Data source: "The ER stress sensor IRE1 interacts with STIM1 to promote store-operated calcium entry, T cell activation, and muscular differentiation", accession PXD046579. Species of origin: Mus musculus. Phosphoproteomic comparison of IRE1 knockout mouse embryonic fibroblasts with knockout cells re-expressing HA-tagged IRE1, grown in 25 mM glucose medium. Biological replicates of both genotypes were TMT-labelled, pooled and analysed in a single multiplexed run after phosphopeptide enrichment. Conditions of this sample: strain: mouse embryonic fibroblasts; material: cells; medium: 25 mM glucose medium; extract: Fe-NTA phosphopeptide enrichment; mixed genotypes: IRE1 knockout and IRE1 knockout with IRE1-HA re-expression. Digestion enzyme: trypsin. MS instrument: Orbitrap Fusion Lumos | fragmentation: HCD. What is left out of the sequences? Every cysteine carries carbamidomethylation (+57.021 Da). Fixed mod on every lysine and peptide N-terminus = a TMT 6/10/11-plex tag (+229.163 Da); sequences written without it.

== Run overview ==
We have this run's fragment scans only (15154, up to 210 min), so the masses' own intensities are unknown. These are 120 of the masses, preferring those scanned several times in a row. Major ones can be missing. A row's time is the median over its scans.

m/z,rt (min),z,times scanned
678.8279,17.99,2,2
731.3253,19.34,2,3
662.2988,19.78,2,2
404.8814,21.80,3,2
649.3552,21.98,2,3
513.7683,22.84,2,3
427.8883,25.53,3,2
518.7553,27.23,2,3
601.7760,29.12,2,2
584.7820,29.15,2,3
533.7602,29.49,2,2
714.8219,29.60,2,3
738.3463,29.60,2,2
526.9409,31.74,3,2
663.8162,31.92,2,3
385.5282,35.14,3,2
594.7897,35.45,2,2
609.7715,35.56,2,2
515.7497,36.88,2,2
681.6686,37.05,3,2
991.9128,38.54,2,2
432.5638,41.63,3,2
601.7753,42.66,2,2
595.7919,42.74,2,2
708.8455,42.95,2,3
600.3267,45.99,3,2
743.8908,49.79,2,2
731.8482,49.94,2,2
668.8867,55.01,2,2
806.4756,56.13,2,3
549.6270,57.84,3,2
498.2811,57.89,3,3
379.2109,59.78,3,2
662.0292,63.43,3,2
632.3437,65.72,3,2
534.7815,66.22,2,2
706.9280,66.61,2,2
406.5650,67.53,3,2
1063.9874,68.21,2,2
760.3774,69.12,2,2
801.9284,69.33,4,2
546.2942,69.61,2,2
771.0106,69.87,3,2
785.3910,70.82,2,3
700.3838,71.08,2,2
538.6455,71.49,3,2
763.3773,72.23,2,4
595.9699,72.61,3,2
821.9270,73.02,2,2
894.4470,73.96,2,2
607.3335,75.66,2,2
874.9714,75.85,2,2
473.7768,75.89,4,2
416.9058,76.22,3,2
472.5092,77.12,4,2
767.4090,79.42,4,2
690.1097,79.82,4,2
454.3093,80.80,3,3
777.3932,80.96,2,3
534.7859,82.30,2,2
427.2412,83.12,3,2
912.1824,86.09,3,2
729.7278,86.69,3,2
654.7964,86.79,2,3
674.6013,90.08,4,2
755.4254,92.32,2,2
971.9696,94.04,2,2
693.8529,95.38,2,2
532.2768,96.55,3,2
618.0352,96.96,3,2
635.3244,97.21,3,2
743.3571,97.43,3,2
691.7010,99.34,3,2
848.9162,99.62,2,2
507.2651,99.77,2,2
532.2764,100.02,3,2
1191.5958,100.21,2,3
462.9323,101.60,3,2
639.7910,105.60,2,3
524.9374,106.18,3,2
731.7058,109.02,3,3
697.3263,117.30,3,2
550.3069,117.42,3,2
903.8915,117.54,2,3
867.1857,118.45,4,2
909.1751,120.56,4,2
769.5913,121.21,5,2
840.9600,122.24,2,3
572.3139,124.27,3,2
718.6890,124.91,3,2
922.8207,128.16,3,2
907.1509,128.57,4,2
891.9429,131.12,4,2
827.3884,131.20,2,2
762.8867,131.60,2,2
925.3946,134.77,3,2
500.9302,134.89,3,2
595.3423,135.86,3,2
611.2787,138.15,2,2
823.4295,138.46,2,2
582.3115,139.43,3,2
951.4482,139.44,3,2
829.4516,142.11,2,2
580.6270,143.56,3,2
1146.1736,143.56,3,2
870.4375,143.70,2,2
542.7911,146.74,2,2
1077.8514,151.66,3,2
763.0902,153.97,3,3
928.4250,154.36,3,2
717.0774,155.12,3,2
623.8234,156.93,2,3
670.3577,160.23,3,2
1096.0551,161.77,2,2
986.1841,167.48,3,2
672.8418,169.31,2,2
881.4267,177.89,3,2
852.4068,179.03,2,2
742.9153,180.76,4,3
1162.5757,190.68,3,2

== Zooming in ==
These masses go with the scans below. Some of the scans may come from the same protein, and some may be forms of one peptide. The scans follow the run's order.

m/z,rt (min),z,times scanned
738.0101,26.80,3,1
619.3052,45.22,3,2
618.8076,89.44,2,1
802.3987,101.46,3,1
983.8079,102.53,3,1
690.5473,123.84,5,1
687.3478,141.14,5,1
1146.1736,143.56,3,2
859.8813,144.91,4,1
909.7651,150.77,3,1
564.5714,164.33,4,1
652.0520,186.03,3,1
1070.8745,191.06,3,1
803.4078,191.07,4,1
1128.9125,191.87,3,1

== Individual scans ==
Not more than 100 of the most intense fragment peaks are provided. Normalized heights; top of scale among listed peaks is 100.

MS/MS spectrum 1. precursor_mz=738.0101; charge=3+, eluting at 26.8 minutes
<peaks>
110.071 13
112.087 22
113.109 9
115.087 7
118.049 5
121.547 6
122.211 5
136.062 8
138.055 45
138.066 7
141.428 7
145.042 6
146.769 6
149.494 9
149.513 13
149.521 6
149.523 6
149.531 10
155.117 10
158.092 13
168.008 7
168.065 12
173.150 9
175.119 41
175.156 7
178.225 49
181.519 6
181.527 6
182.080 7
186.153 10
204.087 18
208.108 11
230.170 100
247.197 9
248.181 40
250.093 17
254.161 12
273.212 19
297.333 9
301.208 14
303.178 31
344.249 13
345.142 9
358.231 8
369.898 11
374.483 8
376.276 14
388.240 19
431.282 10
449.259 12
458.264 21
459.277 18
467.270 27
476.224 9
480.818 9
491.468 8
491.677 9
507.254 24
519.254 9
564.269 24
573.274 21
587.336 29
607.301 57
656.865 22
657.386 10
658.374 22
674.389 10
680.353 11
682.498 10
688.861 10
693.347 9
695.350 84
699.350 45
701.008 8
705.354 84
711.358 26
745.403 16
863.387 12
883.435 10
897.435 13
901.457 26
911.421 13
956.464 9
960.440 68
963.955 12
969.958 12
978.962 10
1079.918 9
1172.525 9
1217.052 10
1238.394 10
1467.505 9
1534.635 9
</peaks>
Peak annotations:
mz,ion
175.119,y1 +R
303.178,y2 +Q
519.254,y4 +SE
863.387,y7 +SEQ
960.440,y8 +P
607.301,y10^2 +PR
301.208,b1 +A
388.240,b2 +S
459.277,b3 +A
587.336,b4 +Q
658.374,b5 +A
745.403,b6 +S
158.092,y1-NH3
901.457,b8-H3PO4
273.212,a1
431.282,a3
705.354,p-H3PO4^3
345.142,int SEQ
695.350,int PRPSEQ
112.087,imm R-NH3
230.170,intact tag
ID: ASAQASSS[Phospho]PRPSEQSEQR
Match probability: 90%
Other candidates: ASAQASS[Phospho]SPRPSEQSEQR [5%]
These differ only in where the modification sits.
Protein: Transmembrane protein 131-like (Tmem131l, Q3U3D7)

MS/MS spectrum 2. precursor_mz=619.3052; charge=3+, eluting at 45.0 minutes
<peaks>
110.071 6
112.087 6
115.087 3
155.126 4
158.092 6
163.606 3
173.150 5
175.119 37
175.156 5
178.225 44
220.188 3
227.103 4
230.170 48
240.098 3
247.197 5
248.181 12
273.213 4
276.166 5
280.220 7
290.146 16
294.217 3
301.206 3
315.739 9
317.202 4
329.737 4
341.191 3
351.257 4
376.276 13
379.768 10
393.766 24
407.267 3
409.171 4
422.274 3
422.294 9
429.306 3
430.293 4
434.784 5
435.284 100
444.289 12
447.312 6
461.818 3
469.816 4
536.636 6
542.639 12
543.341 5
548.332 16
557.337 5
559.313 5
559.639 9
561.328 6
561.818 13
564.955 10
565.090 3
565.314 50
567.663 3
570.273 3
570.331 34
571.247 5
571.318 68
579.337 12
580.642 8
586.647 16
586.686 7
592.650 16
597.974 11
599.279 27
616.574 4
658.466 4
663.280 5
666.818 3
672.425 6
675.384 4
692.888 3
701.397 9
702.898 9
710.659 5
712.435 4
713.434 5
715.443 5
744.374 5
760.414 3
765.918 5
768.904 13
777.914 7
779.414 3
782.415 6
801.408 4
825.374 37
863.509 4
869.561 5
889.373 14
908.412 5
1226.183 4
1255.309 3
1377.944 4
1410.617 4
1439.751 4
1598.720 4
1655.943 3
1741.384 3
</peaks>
Peak annotations:
mz,ion
175.119,y1 +R
290.146,y2 +D
663.280,y5 +PM[Oxidation]E
889.373,y7 +PE
294.217,b1^2 +K
658.466,b2 +A
329.737,b2^2
393.766,b3^2 +Q
158.092,y1-NH3
599.279,y5-CH4SO
825.374,y7-CH4SO
869.561,b4-H3PO4
435.284,b4-H3PO4^2
548.332,b6-H3PO4^2
586.647,p-H3PO4^3
597.974,p-CH4SO^3
112.087,imm R-NH3
230.170,intact tag
ID: KAQT[Phospho]PEPM[Oxidation]EDR
Match probability: 99%
Protein: Coiled-coil domain-containing protein 9B (Ccdc9b, A3KGF9)

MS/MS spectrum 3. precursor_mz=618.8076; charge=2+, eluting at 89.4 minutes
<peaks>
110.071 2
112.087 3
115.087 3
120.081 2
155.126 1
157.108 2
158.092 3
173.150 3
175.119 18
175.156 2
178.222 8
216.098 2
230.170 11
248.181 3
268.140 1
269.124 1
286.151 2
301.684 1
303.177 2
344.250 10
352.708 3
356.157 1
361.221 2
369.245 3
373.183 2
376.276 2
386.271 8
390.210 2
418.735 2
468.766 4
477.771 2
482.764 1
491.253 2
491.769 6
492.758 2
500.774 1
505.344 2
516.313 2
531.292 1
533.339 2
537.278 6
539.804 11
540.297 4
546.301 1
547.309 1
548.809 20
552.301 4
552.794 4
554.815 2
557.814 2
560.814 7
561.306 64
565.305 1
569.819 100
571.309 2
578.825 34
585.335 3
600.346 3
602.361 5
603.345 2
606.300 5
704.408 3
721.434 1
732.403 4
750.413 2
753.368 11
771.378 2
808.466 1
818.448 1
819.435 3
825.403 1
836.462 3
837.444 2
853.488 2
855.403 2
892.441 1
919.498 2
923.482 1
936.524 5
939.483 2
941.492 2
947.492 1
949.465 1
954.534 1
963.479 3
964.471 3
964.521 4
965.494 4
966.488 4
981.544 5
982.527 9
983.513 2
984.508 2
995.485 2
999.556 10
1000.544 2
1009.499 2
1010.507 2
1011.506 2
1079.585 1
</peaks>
Peak annotations:
mz,ion
175.119,y1 +R
303.177,y2 +Q
390.210,y3 +S
537.278,y4 +F
386.271,b1 +R
533.339,b2 +F
157.108,y1-H2O
158.092,y1-NH3
286.151,y2-NH3
373.183,y3-NH3
606.300,y5-H3PO4
753.368,y6-H3PO4
516.313,b2-NH3
602.361,b3-H3PO4
836.462,b5-H3PO4
418.735,b5-H3PO4^2
964.521,b6-H3PO4
482.764,b6-H3PO4^2
505.344,a2
569.819,p-H3PO4^2
112.087,imm R-NH3
120.081,imm F
230.170,intact tag
ID: RFS[Phospho]FSQR
Match probability: 99%
Protein: Unconventional myosin-XVIIIa (Myo18a, Q9JMH9)

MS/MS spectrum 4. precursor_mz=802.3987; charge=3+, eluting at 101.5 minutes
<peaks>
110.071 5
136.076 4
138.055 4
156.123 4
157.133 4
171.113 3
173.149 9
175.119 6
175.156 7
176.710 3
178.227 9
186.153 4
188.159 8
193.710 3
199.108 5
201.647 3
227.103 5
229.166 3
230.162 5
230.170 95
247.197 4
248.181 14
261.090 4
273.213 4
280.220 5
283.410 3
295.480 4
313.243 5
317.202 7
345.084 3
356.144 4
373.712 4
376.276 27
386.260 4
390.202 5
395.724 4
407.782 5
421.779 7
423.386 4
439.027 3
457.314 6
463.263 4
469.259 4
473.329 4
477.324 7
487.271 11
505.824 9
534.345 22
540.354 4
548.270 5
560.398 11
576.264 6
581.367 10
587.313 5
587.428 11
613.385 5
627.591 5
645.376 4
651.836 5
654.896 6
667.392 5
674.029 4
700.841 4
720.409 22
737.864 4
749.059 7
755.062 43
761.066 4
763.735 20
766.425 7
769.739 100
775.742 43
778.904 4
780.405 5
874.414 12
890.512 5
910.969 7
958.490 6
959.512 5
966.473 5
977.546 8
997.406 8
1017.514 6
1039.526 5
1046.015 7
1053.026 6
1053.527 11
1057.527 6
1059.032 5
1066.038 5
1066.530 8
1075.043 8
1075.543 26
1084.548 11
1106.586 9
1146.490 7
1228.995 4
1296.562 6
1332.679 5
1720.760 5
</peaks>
Peak annotations:
mz,ion
376.276,y1 +K
477.324,y2 +T
534.345,y3 +G
720.409,y5 +GE
890.512,y7 +GL
977.546,y8 +S
1106.586,y9 +E
1332.679,y11 +PE
910.969,y15^2
317.202,b1 +S
230.162,y2-H2O^2
645.376,y4-H2O
487.271,b3-H3PO4
395.724,b5-H3PO4^2
737.864,b12-H3PO4^2
966.473,b17-H3PO4^2
769.739,p-H3PO4^3
356.144,int PEE
230.170,intact tag
ID: STS[Phospho]FRQGPEESGLGEGTK
Match probability: 70%
Other candidates: ST[Phospho]SFRQGPEESGLGEGTK [25%]
These differ only in where the modification sits.
Protein: Unconventional myosin-XVIIIa (Myo18a, Q9JMH9)

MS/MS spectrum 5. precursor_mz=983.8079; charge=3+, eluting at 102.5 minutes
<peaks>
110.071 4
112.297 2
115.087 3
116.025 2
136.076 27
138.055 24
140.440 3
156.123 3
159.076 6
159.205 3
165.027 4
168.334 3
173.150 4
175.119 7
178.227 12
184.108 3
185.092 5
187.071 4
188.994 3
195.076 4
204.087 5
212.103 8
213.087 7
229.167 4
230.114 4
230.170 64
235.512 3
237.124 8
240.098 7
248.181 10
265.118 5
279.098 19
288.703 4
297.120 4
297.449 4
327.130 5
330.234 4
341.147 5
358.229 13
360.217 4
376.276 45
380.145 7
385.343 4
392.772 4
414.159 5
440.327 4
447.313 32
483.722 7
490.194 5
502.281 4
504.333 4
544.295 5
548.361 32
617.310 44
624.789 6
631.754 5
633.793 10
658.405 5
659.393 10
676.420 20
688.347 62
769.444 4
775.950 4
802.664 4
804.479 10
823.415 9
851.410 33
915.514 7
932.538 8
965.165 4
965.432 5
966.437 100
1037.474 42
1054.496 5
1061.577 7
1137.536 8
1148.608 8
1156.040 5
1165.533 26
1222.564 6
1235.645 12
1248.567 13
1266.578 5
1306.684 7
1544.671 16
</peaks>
Peak annotations:
mz,ion
376.276,y1 +K
447.313,y2 +A
548.361,y3 +T
676.420,y4 +Q
804.479,y5 +Q
932.538,y6 +Q
1061.577,y7 +E
1148.608,y8 +S
1235.645,y9 +S
1306.684,y10 +A
358.229,b1 +Q
502.281,b3 +GS
617.310,b4 +D
688.347,b5 +A
851.410,b6 +Y
966.437,b7 +D
1037.474,b8 +A
1165.533,b9 +Q
1266.578,b10 +T
1544.671,b12 +YD
658.405,y4-H2O
659.393,y4-NH3
915.514,y6-NH3
1248.567,b10-H2O
330.234,a1
823.415,a6
1137.536,a9
159.076,int AS
187.071,int DA
212.103,int QT-H2O
230.114,int QT
237.124,int TY-CO
265.118,int TY
279.098,int YD
380.145,int TYD
136.076,imm Y
230.170,intact tag
ID: QGSDAYDAQTYDVASSEQQQTAK
Match probability: 99%
Protein: Midasin (Mdn1, A2ANY6)

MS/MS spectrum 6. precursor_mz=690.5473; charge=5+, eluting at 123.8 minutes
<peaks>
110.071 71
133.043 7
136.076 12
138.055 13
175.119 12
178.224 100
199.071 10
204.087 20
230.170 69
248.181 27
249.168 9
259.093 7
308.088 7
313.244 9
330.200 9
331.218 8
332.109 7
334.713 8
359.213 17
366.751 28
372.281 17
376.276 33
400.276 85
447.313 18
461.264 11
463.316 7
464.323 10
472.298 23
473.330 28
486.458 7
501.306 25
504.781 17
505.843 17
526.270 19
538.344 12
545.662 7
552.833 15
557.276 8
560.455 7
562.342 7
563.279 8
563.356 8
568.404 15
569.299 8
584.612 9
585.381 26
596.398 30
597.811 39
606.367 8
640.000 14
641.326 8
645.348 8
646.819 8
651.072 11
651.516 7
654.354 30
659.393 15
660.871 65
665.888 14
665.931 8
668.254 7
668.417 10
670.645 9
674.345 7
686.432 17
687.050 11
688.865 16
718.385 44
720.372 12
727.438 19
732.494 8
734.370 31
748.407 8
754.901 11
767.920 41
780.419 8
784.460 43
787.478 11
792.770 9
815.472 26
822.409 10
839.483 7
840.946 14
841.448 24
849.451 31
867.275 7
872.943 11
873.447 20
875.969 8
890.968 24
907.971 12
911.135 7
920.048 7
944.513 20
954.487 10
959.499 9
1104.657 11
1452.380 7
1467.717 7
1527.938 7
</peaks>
Peak annotations:
mz,ion
175.119,y1 +R
732.494,y4 +KVT
366.751,y4^2
1104.657,y8
552.833,y8^2
660.871,y10^2 +SE
718.385,y11^2 +D
767.920,y12^2 +V
849.451,y13^2 +Y
400.276,b2 +GI
596.398,b4 +PV
727.438,b5 +M
784.460,b6 +G
461.264,b7^2 +H
504.781,b8^2 +S
569.299,b9^2 +E
597.811,b10^2 +G
654.354,b11^2 +I
734.370,b12^2 +C
584.612,b14^3 +HM[Oxidation]
645.348,b11-H2O^2
372.281,a2
568.404,a4
332.109,int DSE
659.393,int SVDK
110.071,imm H
133.043,imm C(cam)
136.076,imm Y
230.170,intact tag
ID: GIPVMGHSEGICHM[Oxidation]YVDSEASVDKVTR
Match probability: 99%
Protein: Delta-1-pyrroline-5-carboxylate synthase (Aldh18a1, Q9Z110)

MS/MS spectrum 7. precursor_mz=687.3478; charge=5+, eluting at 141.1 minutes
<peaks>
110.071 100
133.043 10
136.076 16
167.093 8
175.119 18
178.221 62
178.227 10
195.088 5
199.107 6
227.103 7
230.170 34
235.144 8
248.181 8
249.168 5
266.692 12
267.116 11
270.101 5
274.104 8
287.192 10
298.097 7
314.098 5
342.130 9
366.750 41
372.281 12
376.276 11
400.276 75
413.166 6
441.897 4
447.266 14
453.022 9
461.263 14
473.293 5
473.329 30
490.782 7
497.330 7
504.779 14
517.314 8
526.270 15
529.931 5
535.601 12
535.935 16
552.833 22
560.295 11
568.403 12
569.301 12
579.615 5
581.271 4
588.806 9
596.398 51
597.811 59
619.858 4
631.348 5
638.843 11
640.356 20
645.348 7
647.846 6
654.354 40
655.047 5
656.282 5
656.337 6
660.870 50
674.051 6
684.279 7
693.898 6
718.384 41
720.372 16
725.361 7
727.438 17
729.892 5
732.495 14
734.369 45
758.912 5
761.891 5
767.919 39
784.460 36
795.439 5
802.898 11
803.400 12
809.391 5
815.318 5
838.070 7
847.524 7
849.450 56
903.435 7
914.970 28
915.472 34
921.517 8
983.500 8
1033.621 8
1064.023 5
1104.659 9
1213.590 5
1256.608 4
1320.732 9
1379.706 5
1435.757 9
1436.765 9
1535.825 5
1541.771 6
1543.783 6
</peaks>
Relative to scan 6, this peptide measures about 16.00 Da lighter. Shared peaks include scan 6's y4, y4^2, y8, y8^2, y10^2, y11^2, y12^2 and y13^2.
Peak annotations:
mz,ion
175.119,y1 +R
732.495,y4 +KVT
366.750,y4^2
847.524,y5 +D
1033.621,y7 +SV
517.314,y7^2
1104.659,y8 +A
552.833,y8^2
1320.732,y10 +SE
660.870,y10^2
1435.757,y11 +D
718.384,y11^2
767.919,y12^2 +V
849.450,y13^2 +Y
914.970,y14^2 +M
983.500,y15^2 +H
1256.608,y20^2
838.070,y20^3
287.192,b1 +G
400.276,b2 +I
497.330,b3 +P
596.398,b4 +V
727.438,b5 +M
784.460,b6 +G
921.517,b7 +H
461.263,b7^2
504.779,b8^2 +S
569.301,b9^2 +E
597.811,b10^2 +G
654.354,b11^2 +I
734.369,b12^2 +C
802.898,b13^2 +H
535.601,b13^3
758.912,y12-H2O^2
560.295,b9-H2O^2
588.806,b10-H2O^2
645.348,b11-H2O^2
725.361,b12-H2O^2
372.281,a2
568.403,a4
167.093,int GH-CO
195.088,int GH
270.101,int CH-CO
274.104,int SEG
298.097,int CH
473.293,int DK
110.071,imm H
133.043,imm C(cam)
136.076,imm Y
230.170,intact tag
535.935,b13^3 M+1
803.400,b13^2 M+1
915.472,y14^2 M+1
1436.765,y11 M+1
ID: GIPVMGHSEGICHMYVDSEASVDKVTR
Match probability: 99%
Protein: Delta-1-pyrroline-5-carboxylate synthase (Aldh18a1, Q9Z110)

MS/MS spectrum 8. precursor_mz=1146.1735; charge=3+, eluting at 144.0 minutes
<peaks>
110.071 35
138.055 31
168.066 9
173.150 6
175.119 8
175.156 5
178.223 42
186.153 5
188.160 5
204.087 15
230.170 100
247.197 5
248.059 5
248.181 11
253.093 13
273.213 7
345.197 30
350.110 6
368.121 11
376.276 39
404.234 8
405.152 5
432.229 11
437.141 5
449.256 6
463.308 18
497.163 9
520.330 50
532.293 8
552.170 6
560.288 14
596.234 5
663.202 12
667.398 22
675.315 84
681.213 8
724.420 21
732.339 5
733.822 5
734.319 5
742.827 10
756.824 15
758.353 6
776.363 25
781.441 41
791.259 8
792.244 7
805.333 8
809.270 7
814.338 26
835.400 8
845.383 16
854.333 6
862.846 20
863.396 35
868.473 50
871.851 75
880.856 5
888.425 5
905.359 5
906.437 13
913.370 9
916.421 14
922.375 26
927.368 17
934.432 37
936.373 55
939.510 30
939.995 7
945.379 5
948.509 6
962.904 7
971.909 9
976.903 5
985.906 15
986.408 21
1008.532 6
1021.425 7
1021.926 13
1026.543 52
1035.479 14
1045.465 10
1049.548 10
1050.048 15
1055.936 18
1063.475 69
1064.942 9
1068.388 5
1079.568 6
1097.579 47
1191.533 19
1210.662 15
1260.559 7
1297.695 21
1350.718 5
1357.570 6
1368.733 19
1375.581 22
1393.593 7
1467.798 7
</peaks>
Peak annotations:
mz,ion
376.276,y1 +K
463.308,y2 +S
520.330,y3 +G
667.398,y4 +F
724.420,y5 +G
781.441,y6 +G
868.473,y7 +S
939.510,y8 +A
1026.543,y9 +S
1097.579,y10 +A
1210.662,y11 +L
1297.695,y12 +S
1368.733,y13 +A
1467.798,y14 +V
345.197,b1 +D
432.229,b2 +S
560.288,b3 +Q
675.315,b4 +D
776.363,b5 +T
863.396,b6 +S
934.432,b7 +A
1063.475,b8 +E
1191.533,b9 +Q
1008.532,y9-H2O
1079.568,y10-H2O
1350.718,y13-H2O
758.353,b5-H2O
845.383,b6-H2O
916.421,b7-H2O
1045.465,b8-H2O
1260.559,b10-H3PO4
1375.581,b11-H3PO4
756.824,b12-H3PO4^2
814.338,b13-H3PO4^2
871.851,b14-H3PO4^2
936.373,b15-H3PO4^2
985.906,b16-H3PO4^2
1021.425,b17-H3PO4^2
1064.942,b18-H3PO4^2
404.234,a2
532.293,a3
835.400,a6
906.437,a7
1035.479,a8
253.093,int DH
368.121,int DHD
497.163,int HDDE
110.071,imm H
230.170,intact tag
986.408,b16-H3PO4^2 M+1
1021.926,b17-H3PO4^2 M+1
ID: DSQDTSAEQS[Phospho]DHDDEVASLASASGGFGSK
Match probability: 99%
Protein: Enhancer of mRNA-decapping protein 4 (Edc4, Q3UJB9)

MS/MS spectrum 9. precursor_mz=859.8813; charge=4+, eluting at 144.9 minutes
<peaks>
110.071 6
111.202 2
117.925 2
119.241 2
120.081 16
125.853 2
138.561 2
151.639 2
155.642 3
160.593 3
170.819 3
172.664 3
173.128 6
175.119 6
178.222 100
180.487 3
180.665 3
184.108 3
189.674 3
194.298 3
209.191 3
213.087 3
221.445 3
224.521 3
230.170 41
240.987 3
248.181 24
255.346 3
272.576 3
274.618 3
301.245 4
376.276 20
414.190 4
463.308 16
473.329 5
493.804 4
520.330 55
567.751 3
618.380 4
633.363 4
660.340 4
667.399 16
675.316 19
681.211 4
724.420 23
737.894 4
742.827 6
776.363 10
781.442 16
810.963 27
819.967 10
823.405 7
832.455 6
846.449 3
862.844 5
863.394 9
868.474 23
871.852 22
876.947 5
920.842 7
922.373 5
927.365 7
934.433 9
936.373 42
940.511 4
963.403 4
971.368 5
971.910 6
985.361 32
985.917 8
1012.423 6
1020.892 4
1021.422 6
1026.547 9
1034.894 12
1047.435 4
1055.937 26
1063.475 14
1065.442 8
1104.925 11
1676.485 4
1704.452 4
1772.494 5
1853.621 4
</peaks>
The same neutral mass as scan 8, at another charge. Recurring here: scan 8's y1, y2, y3, y4, y5, y6, y7 and y9.
Peak annotations:
mz,ion
376.276,y1 +K
463.308,y2 +S
520.330,y3 +G
667.399,y4 +F
724.420,y5 +G
781.442,y6 +G
868.474,y7 +S
1026.547,y9 +SA
675.316,b4
776.363,b5 +T
863.394,b6 +S
934.433,b7 +A
1063.475,b8 +E
920.842,b14^2
985.361,b15^2 +E
1034.894,b16^2 +V
871.852,b14-H3PO4^2
936.373,b15-H3PO4^2
1021.422,b17-H3PO4^2
1104.925,b18-H2O^2
110.071,imm H
120.081,imm F
230.170,intact tag
ID: DSQDTSAEQS[Phospho]DHDDEVASLASASGGFGSK
Match probability: 99%
Protein: Enhancer of mRNA-decapping protein 4 (Edc4, Q3UJB9)

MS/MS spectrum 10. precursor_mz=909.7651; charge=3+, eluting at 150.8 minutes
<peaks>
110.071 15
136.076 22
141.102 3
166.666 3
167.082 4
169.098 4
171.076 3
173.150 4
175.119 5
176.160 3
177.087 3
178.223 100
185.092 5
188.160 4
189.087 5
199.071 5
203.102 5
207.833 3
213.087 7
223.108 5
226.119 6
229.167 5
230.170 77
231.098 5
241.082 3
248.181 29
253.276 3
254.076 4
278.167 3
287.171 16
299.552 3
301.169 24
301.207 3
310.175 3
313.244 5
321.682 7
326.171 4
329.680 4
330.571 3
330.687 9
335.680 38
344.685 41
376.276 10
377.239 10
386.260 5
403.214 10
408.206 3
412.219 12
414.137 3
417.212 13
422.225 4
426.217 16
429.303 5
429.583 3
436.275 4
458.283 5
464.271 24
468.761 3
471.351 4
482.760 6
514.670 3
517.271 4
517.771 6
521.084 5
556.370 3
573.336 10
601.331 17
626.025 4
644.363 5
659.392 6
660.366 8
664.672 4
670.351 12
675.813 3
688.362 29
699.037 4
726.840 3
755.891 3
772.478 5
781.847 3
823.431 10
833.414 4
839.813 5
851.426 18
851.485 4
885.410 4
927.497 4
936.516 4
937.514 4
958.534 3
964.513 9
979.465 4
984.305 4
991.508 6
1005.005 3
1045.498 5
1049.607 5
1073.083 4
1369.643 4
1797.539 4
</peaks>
Peak annotations:
mz,ion
177.087,y2 +SA
1049.607,y8
377.239,b1 +F
464.271,b2 +S
601.331,b3 +H
301.169,b3^2
688.362,b4 +S
344.685,b4^2
851.426,b5 +Y
426.217,b5^2
964.513,b6 +L
482.760,b6^2
670.351,b4-H2O
335.680,b4-H2O^2
833.414,b5-H2O
417.212,b5-H2O^2
517.271,b7-H3PO4^2
675.813,b10-H3PO4^2
1005.005,b14-H3PO4^2
436.275,a2
573.336,a3
660.366,a4
823.431,a5
936.516,a6
659.392,int TEAK
110.071,imm H
136.076,imm Y
230.170,intact tag
937.514,a6 M+1
ID: FSHSYLS[Phospho]DSDTEAKLTETSA
Match probability: 85%
Other candidates: FSHSYLSDS[Phospho]DTEAKLTETSA [10%]
These differ only in where the modification sits.
Protein: Unconventional myosin-XVIIIa (Myo18a, Q9JMH9)

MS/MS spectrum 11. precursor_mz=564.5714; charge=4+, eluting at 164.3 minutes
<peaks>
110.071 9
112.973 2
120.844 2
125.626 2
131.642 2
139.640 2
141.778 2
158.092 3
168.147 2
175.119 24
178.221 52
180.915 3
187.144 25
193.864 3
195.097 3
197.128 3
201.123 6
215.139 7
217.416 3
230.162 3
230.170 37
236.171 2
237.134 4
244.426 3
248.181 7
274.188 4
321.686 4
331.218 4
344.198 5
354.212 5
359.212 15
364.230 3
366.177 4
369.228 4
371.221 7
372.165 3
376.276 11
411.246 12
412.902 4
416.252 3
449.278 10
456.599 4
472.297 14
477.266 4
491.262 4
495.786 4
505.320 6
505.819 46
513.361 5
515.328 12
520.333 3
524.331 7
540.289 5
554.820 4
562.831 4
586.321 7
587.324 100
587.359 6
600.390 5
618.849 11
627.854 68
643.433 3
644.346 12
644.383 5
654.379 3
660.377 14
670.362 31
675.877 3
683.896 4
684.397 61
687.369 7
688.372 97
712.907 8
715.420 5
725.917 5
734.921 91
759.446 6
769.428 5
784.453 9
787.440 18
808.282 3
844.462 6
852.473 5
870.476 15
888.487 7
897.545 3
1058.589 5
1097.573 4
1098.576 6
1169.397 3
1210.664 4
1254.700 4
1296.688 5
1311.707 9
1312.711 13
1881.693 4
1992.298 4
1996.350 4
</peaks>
Peak annotations:
mz,ion
175.119,y1 +R
274.188,y2 +V
411.246,y3 +H
540.289,y4 +E
897.545,y5 +K
449.278,y5^2
505.819,y6^2 +I
1254.700,y8 +ED
627.854,y8^2
684.397,y9^2 +L
456.599,y9^3
734.921,y10^2 +T
784.453,y11^2 +V
359.212,b1 +E
472.297,b2 +L
587.324,b3 +D
688.372,b4 +T
787.440,b5 +V
888.487,b6 +T
158.092,y1-NH3
554.820,y7-NH3^2
618.849,y8-H2O^2
675.877,y9-NH3^2
725.917,y10-H2O^2
670.362,b4-H2O
769.428,b5-H2O
870.476,b6-H2O
331.218,a1
660.377,a4
759.446,a5
187.144,int TL-CO
197.128,int TL-H2O
201.123,int TV
215.139,int TL
237.134,int HV
366.177,int EHV
600.390,int IKE
715.420,int EDIK
110.071,imm H
230.170,intact tag
ID: ELDTVTLEDIKEHVR
Match probability: 99%
Protein: 26S proteasome non-ATPase regulatory subunit 3 (Psmd3, P14685)

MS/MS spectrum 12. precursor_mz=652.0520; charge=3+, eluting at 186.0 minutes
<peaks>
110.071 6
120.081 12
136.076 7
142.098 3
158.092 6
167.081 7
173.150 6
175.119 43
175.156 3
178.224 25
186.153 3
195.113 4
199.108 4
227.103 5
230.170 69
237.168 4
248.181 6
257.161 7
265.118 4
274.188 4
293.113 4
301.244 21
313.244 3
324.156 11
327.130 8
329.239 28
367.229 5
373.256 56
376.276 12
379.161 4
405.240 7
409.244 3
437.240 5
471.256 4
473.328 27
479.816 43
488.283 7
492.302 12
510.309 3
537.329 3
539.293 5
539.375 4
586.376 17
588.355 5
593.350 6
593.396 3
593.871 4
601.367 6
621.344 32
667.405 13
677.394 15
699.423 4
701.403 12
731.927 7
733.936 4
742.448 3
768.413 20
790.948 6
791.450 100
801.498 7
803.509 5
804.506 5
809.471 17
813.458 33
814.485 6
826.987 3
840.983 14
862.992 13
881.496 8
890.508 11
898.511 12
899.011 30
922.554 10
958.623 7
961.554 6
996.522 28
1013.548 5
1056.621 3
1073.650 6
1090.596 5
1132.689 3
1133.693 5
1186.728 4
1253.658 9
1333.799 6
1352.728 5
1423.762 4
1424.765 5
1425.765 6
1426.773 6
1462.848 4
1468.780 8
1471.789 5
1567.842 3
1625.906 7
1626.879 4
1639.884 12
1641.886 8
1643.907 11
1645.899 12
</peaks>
Peak annotations:
mz,ion
175.119,y1 +R
274.188,y2 +V
373.256,y3 +V
488.283,y4 +D
601.367,y5 +L
958.623,y6 +K
479.816,y6^2
1073.650,y7 +D
537.329,y7^2
1186.728,y8 +L
593.871,y8^2
1333.799,y9 +F
667.405,y9^2
1462.848,y10 +E
731.927,y10^2
1625.906,y11 +Y
813.458,y11^2
329.239,b1 +V
492.302,b2 +Y
621.344,b3 +E
768.413,b4 +F
881.496,b5 +L
996.522,b6 +D
677.394,b7^2 +K
733.936,b8^2 +L
791.450,b9^2 +D
840.983,b10^2 +V
158.092,y1-NH3
257.161,y2-NH3
471.256,y4-NH3
1056.621,y7-NH3
301.244,a1
593.350,a3
265.118,int YE-CO
293.113,int YE
586.376,int LDK
701.403,int DKLD
120.081,imm F
136.076,imm Y
230.170,intact tag
ID: VYEFLDKLDVVR
Match probability: 99%
Protein: 26S proteasome non-ATPase regulatory subunit 3 (Psmd3, P14685)

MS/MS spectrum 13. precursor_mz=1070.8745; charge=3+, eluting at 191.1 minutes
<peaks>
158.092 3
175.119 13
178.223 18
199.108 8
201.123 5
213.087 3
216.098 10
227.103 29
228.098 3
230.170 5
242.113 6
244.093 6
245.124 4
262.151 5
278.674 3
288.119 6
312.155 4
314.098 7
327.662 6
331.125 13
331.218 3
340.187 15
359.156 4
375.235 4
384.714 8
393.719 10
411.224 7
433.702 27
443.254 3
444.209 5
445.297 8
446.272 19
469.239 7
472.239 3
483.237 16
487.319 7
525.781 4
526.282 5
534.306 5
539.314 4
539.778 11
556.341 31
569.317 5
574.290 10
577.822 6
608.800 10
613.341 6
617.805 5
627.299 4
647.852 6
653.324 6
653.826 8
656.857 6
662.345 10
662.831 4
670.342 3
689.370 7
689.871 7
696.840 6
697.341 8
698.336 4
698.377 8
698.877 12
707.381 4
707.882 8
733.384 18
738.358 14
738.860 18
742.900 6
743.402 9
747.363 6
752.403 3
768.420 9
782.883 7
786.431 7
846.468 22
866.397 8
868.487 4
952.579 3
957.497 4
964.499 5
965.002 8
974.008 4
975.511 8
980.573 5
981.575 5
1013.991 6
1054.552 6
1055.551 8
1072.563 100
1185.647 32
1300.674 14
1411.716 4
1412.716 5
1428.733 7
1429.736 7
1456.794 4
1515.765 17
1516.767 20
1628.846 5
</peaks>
Peak annotations:
mz,ion
175.119,y1 +R
262.151,y2 +S
375.235,y3 +L
446.272,y4 +A
662.345,y6 +SE
733.384,y7 +A
846.468,y8 +I
975.511,y9 +E
1072.563,y10 +P
1185.647,y11 +I
1300.674,y12 +D
1428.733,y13 +Q
1515.765,y14 +S
1628.846,y15 +L
331.218,b1 +T
487.319,b2 +R
327.662,b3^2 +S[Phospho]
866.397,b5 +PD
433.702,b5^2
483.237,b6^2 +V
539.778,b7^2 +I
158.092,y1-NH3
245.124,y2-NH3
957.497,y9-H2O
1054.552,y10-H2O
1411.716,y13-NH3
556.341,b3-H3PO4
278.674,b3-H3PO4^2
768.420,b5-H3PO4
384.714,b5-H3PO4^2
980.573,b7-H3PO4
534.306,b8-H3PO4^2
574.290,b8-H2O^2
577.822,b9-H3PO4^2
617.805,b9-H2O^2
613.341,b10-H3PO4^2
653.324,b10-H2O^2
656.857,b11-H3PO4^2
696.840,b11-H2O^2
707.381,b12-H3PO4^2
747.363,b12-H2O^2
742.900,b13-H3PO4^2
782.883,b13-H2O^2
964.499,b17-H3PO4^2
199.108,int PE-CO
201.123,int IS
213.087,int PD
216.098,int SQ
227.103,int PE
244.093,int QD
288.119,int ASE
312.155,int PDV
331.125,int SQD
340.187,int IPE
359.156,int ASEA
411.224,int PEIA
444.209,int LSQD
627.299,int PEIASE
230.170,intact tag
653.826,b10-H2O^2 M+1
697.341,b11-H2O^2 M+1
743.402,b13-H3PO4^2 M+1
965.002,b17-H3PO4^2 M+1
981.575,b7-H3PO4 M+1
1055.551,y10-H2O M+1
1412.716,y13-NH3 M+1
1429.736,y13 M+1
1516.767,y14 M+1
ID: TRS[Phospho]PDVISSASTALSQDIPEIASEALSR
Match probability: 99%
Protein: Enhancer of mRNA-decapping protein 4 (Edc4, Q3UJB9)

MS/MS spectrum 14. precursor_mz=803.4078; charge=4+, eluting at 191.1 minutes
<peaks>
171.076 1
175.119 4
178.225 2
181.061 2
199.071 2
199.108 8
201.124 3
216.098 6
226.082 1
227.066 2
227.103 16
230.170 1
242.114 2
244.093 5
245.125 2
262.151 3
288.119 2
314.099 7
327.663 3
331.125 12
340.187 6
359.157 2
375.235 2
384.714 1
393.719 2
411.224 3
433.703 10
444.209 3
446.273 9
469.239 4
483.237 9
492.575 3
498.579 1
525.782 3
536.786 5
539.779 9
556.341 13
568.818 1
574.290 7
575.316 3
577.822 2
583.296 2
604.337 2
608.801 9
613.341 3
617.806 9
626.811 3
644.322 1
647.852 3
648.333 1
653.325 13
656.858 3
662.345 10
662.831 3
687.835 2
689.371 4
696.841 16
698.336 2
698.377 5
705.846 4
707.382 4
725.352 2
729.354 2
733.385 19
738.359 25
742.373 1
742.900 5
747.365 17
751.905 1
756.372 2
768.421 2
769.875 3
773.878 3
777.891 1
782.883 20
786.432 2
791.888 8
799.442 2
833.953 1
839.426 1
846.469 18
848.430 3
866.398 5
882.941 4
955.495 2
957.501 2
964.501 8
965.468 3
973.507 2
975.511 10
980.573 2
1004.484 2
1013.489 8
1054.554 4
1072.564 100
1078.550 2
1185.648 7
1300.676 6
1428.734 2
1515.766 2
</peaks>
Same neutral mass as scan 13, at another charge and at about the same time. The peaks in common include that scan's y7, y8, y9, y10, y11, y12, y13 and y14.
Peak annotations:
mz,ion
175.119,y1 +R
262.151,y2 +S
375.235,y3 +L
446.273,y4 +A
575.316,y5 +E
662.345,y6 +S
733.385,y7 +A
846.469,y8 +I
975.511,y9 +E
1072.564,y10 +P
536.786,y10^2
1185.648,y11 +I
1300.676,y12 +D
1428.734,y13 +Q
1515.766,y14 +S
327.663,b3^2 +TRS[Phospho]
866.398,b5 +PD
433.703,b5^2
965.468,b6 +V
483.237,b6^2
1078.550,b7 +I
539.779,b7^2
583.296,b8^2 +S
626.811,b9^2 +S
705.846,b11^2 +AS
756.372,b12^2 +T
791.888,b13^2 +A
848.430,b14^2 +L
1013.489,b17^2 +SQD
245.125,y2-NH3
957.501,y9-H2O
1054.554,y10-H2O
556.341,b3-H3PO4
768.421,b5-H3PO4
384.714,b5-H3PO4^2
980.573,b7-H3PO4
574.290,b8-H2O^2
577.822,b9-H3PO4^2
617.806,b9-H2O^2
613.341,b10-H3PO4^2
653.325,b10-H2O^2
656.858,b11-H3PO4^2
696.841,b11-H2O^2
707.382,b12-H3PO4^2
747.365,b12-H2O^2
742.900,b13-H3PO4^2
782.883,b13-H2O^2
799.442,b14-H3PO4^2
839.426,b14-H2O^2
882.941,b15-H2O^2
964.501,b17-H3PO4^2
1004.484,b17-H2O^2
199.108,int PE-CO
201.124,int IS
216.098,int SQ
227.103,int PE
244.093,int QD
288.119,int ASE
331.125,int SQD
340.187,int IPE
359.157,int ASEA
411.224,int PEIA
444.209,int LSQD
230.170,intact tag
ID: TRS[Phospho]PDVISSASTALSQDIPEIASEALSR
Match probability: 90%
Other candidates: T[Phospho]RSPDVISSASTALSQDIPEIASEALSR [5%]
These differ only in where the modification sits.
Protein: Enhancer of mRNA-decapping protein 4 (Edc4, Q3UJB9)

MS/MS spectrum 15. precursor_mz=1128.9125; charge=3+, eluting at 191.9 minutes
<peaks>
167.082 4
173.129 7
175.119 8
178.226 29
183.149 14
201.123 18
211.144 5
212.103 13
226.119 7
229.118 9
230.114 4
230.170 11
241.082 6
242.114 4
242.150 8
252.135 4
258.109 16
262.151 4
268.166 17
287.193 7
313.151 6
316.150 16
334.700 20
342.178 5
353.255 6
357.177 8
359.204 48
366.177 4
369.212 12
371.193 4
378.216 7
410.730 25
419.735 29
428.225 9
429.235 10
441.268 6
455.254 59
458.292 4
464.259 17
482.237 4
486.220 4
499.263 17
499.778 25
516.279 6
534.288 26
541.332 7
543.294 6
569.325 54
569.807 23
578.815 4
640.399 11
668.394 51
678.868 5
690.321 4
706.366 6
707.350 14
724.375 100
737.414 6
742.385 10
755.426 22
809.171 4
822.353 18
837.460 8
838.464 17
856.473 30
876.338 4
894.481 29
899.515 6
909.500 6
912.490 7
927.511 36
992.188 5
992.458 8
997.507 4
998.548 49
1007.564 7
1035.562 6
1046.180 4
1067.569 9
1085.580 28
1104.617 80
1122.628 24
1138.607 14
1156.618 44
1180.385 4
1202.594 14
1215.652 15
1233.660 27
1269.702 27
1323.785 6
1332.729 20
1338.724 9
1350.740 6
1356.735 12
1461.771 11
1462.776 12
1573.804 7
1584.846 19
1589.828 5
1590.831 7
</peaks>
Peak annotations:
mz,ion
175.119,y1 +R
262.151,y2 +S
359.204,y3 +P
822.353,y7
992.458,y9 +GL
1202.594,y11 +PL
287.193,b1 +G
441.268,b3 +PG
569.325,b4 +Q
668.394,b5 +V
755.426,b6 +S
856.473,b7 +T
927.511,b8 +A
998.548,b9 +A
1085.580,b10 +S
1156.618,b11 +A
1269.702,b12 +L
1356.735,b13 +S
1584.846,b15 +LD
342.178,y3-NH3
428.225,y4-H3PO4
499.263,y5-H3PO4
724.375,y7-H3PO4
837.460,y8-H3PO4
894.481,y9-H3PO4
1007.564,y10-H3PO4
1104.617,y11-H3PO4
1233.660,y12-H3PO4
1332.729,y13-H3PO4
707.350,y13-NH3^2
1461.771,y14-H3PO4
1589.828,y15-H3PO4
737.414,b6-H2O
838.464,b7-H2O
909.500,b8-H2O
1067.569,b10-H2O
1138.607,b11-H2O
1338.724,b13-H2O
541.332,a4
640.399,a5
899.515,a8
173.129,int LS-CO
183.149,int PL-CO
201.123,int LS
211.144,int PL
212.103,int AAS-H2O
226.119,int PQ
229.118,int LD
230.114,int AAS
242.150,int LQ
258.109,int QE
268.166,int PLG
316.150,int SLD
357.177,int DLQ
371.193,int LQE
429.235,int LSLD
486.220,int DLQE
230.170,intact tag
1462.776,y14-H3PO4 M+1
1590.831,y15-H3PO4 M+1
ID: GPGQVSTAASALSLDLQEVEPLGLPQAS[Phospho]PSR
Match probability: 99%
Protein: Enhancer of mRNA-decapping protein 4 (Edc4, Q3UJB9)

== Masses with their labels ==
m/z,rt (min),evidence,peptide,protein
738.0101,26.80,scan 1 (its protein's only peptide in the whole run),ASAQASSS[Phospho]PRPSEQSEQR (site uncertain),Tmem131l (rests on one peptide)
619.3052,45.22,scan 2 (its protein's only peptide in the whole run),KAQT[Phospho]PEPM[Oxidation]EDR,Ccdc9b (rests on one peptide)
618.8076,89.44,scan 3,RFS[Phospho]FSQR,Myo18a
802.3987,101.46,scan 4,STS[Phospho]FRQGPEESGLGEGTK (site uncertain),Myo18a
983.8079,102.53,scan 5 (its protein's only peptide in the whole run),QGSDAYDAQTYDVASSEQQQTAK,Mdn1 (rests on one peptide)
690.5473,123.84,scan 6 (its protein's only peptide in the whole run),GIPVMGHSEGICHM[Oxidation]YVDSEASVDKVTR,Aldh18a1 (rests on one peptide)
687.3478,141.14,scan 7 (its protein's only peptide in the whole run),GIPVMGHSEGICHMYVDSEASVDKVTR,Aldh18a1 (rests on one peptide)
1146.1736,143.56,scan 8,DSQDTSAEQS[Phospho]DHDDEVASLASASGGFGSK,Edc4
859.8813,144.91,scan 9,DSQDTSAEQS[Phospho]DHDDEVASLASASGGFGSK,Edc4
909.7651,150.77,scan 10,FSHSYLS[Phospho]DSDTEAKLTETSA (site uncertain),Myo18a
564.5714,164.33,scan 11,ELDTVTLEDIKEHVR,Psmd3
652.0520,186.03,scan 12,VYEFLDKLDVVR,Psmd3
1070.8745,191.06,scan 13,TRS[Phospho]PDVISSASTALSQDIPEIASEALSR,Edc4
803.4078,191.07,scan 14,TRS[Phospho]PDVISSASTALSQDIPEIASEALSR (site uncertain),Edc4
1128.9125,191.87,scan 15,GPGQVSTAASALSLDLQEVEPLGLPQAS[Phospho]PSR,Edc4

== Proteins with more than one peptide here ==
- Scans 3, 4 and 10: 3 peptides of Unconventional myosin-XVIIIa (Myo18a, Q9JMH9). These scans cover residues 138-144, 726-743 and 2031-2050 of its 2050 residues.
- Scans 8, 9, 13, 14 and 15: 3 peptides of Enhancer of mRNA-decapping protein 4 (Edc4, Q3UJB9). These scans cover residues 700-758 and 875-903 of its 1406 residues.
- Scans 11 and 12: 2 peptides of 26S proteasome non-ATPase regulatory subunit 3 (Psmd3, P14685). These scans cover residues 62-76 and 213-224 of its 530 residues.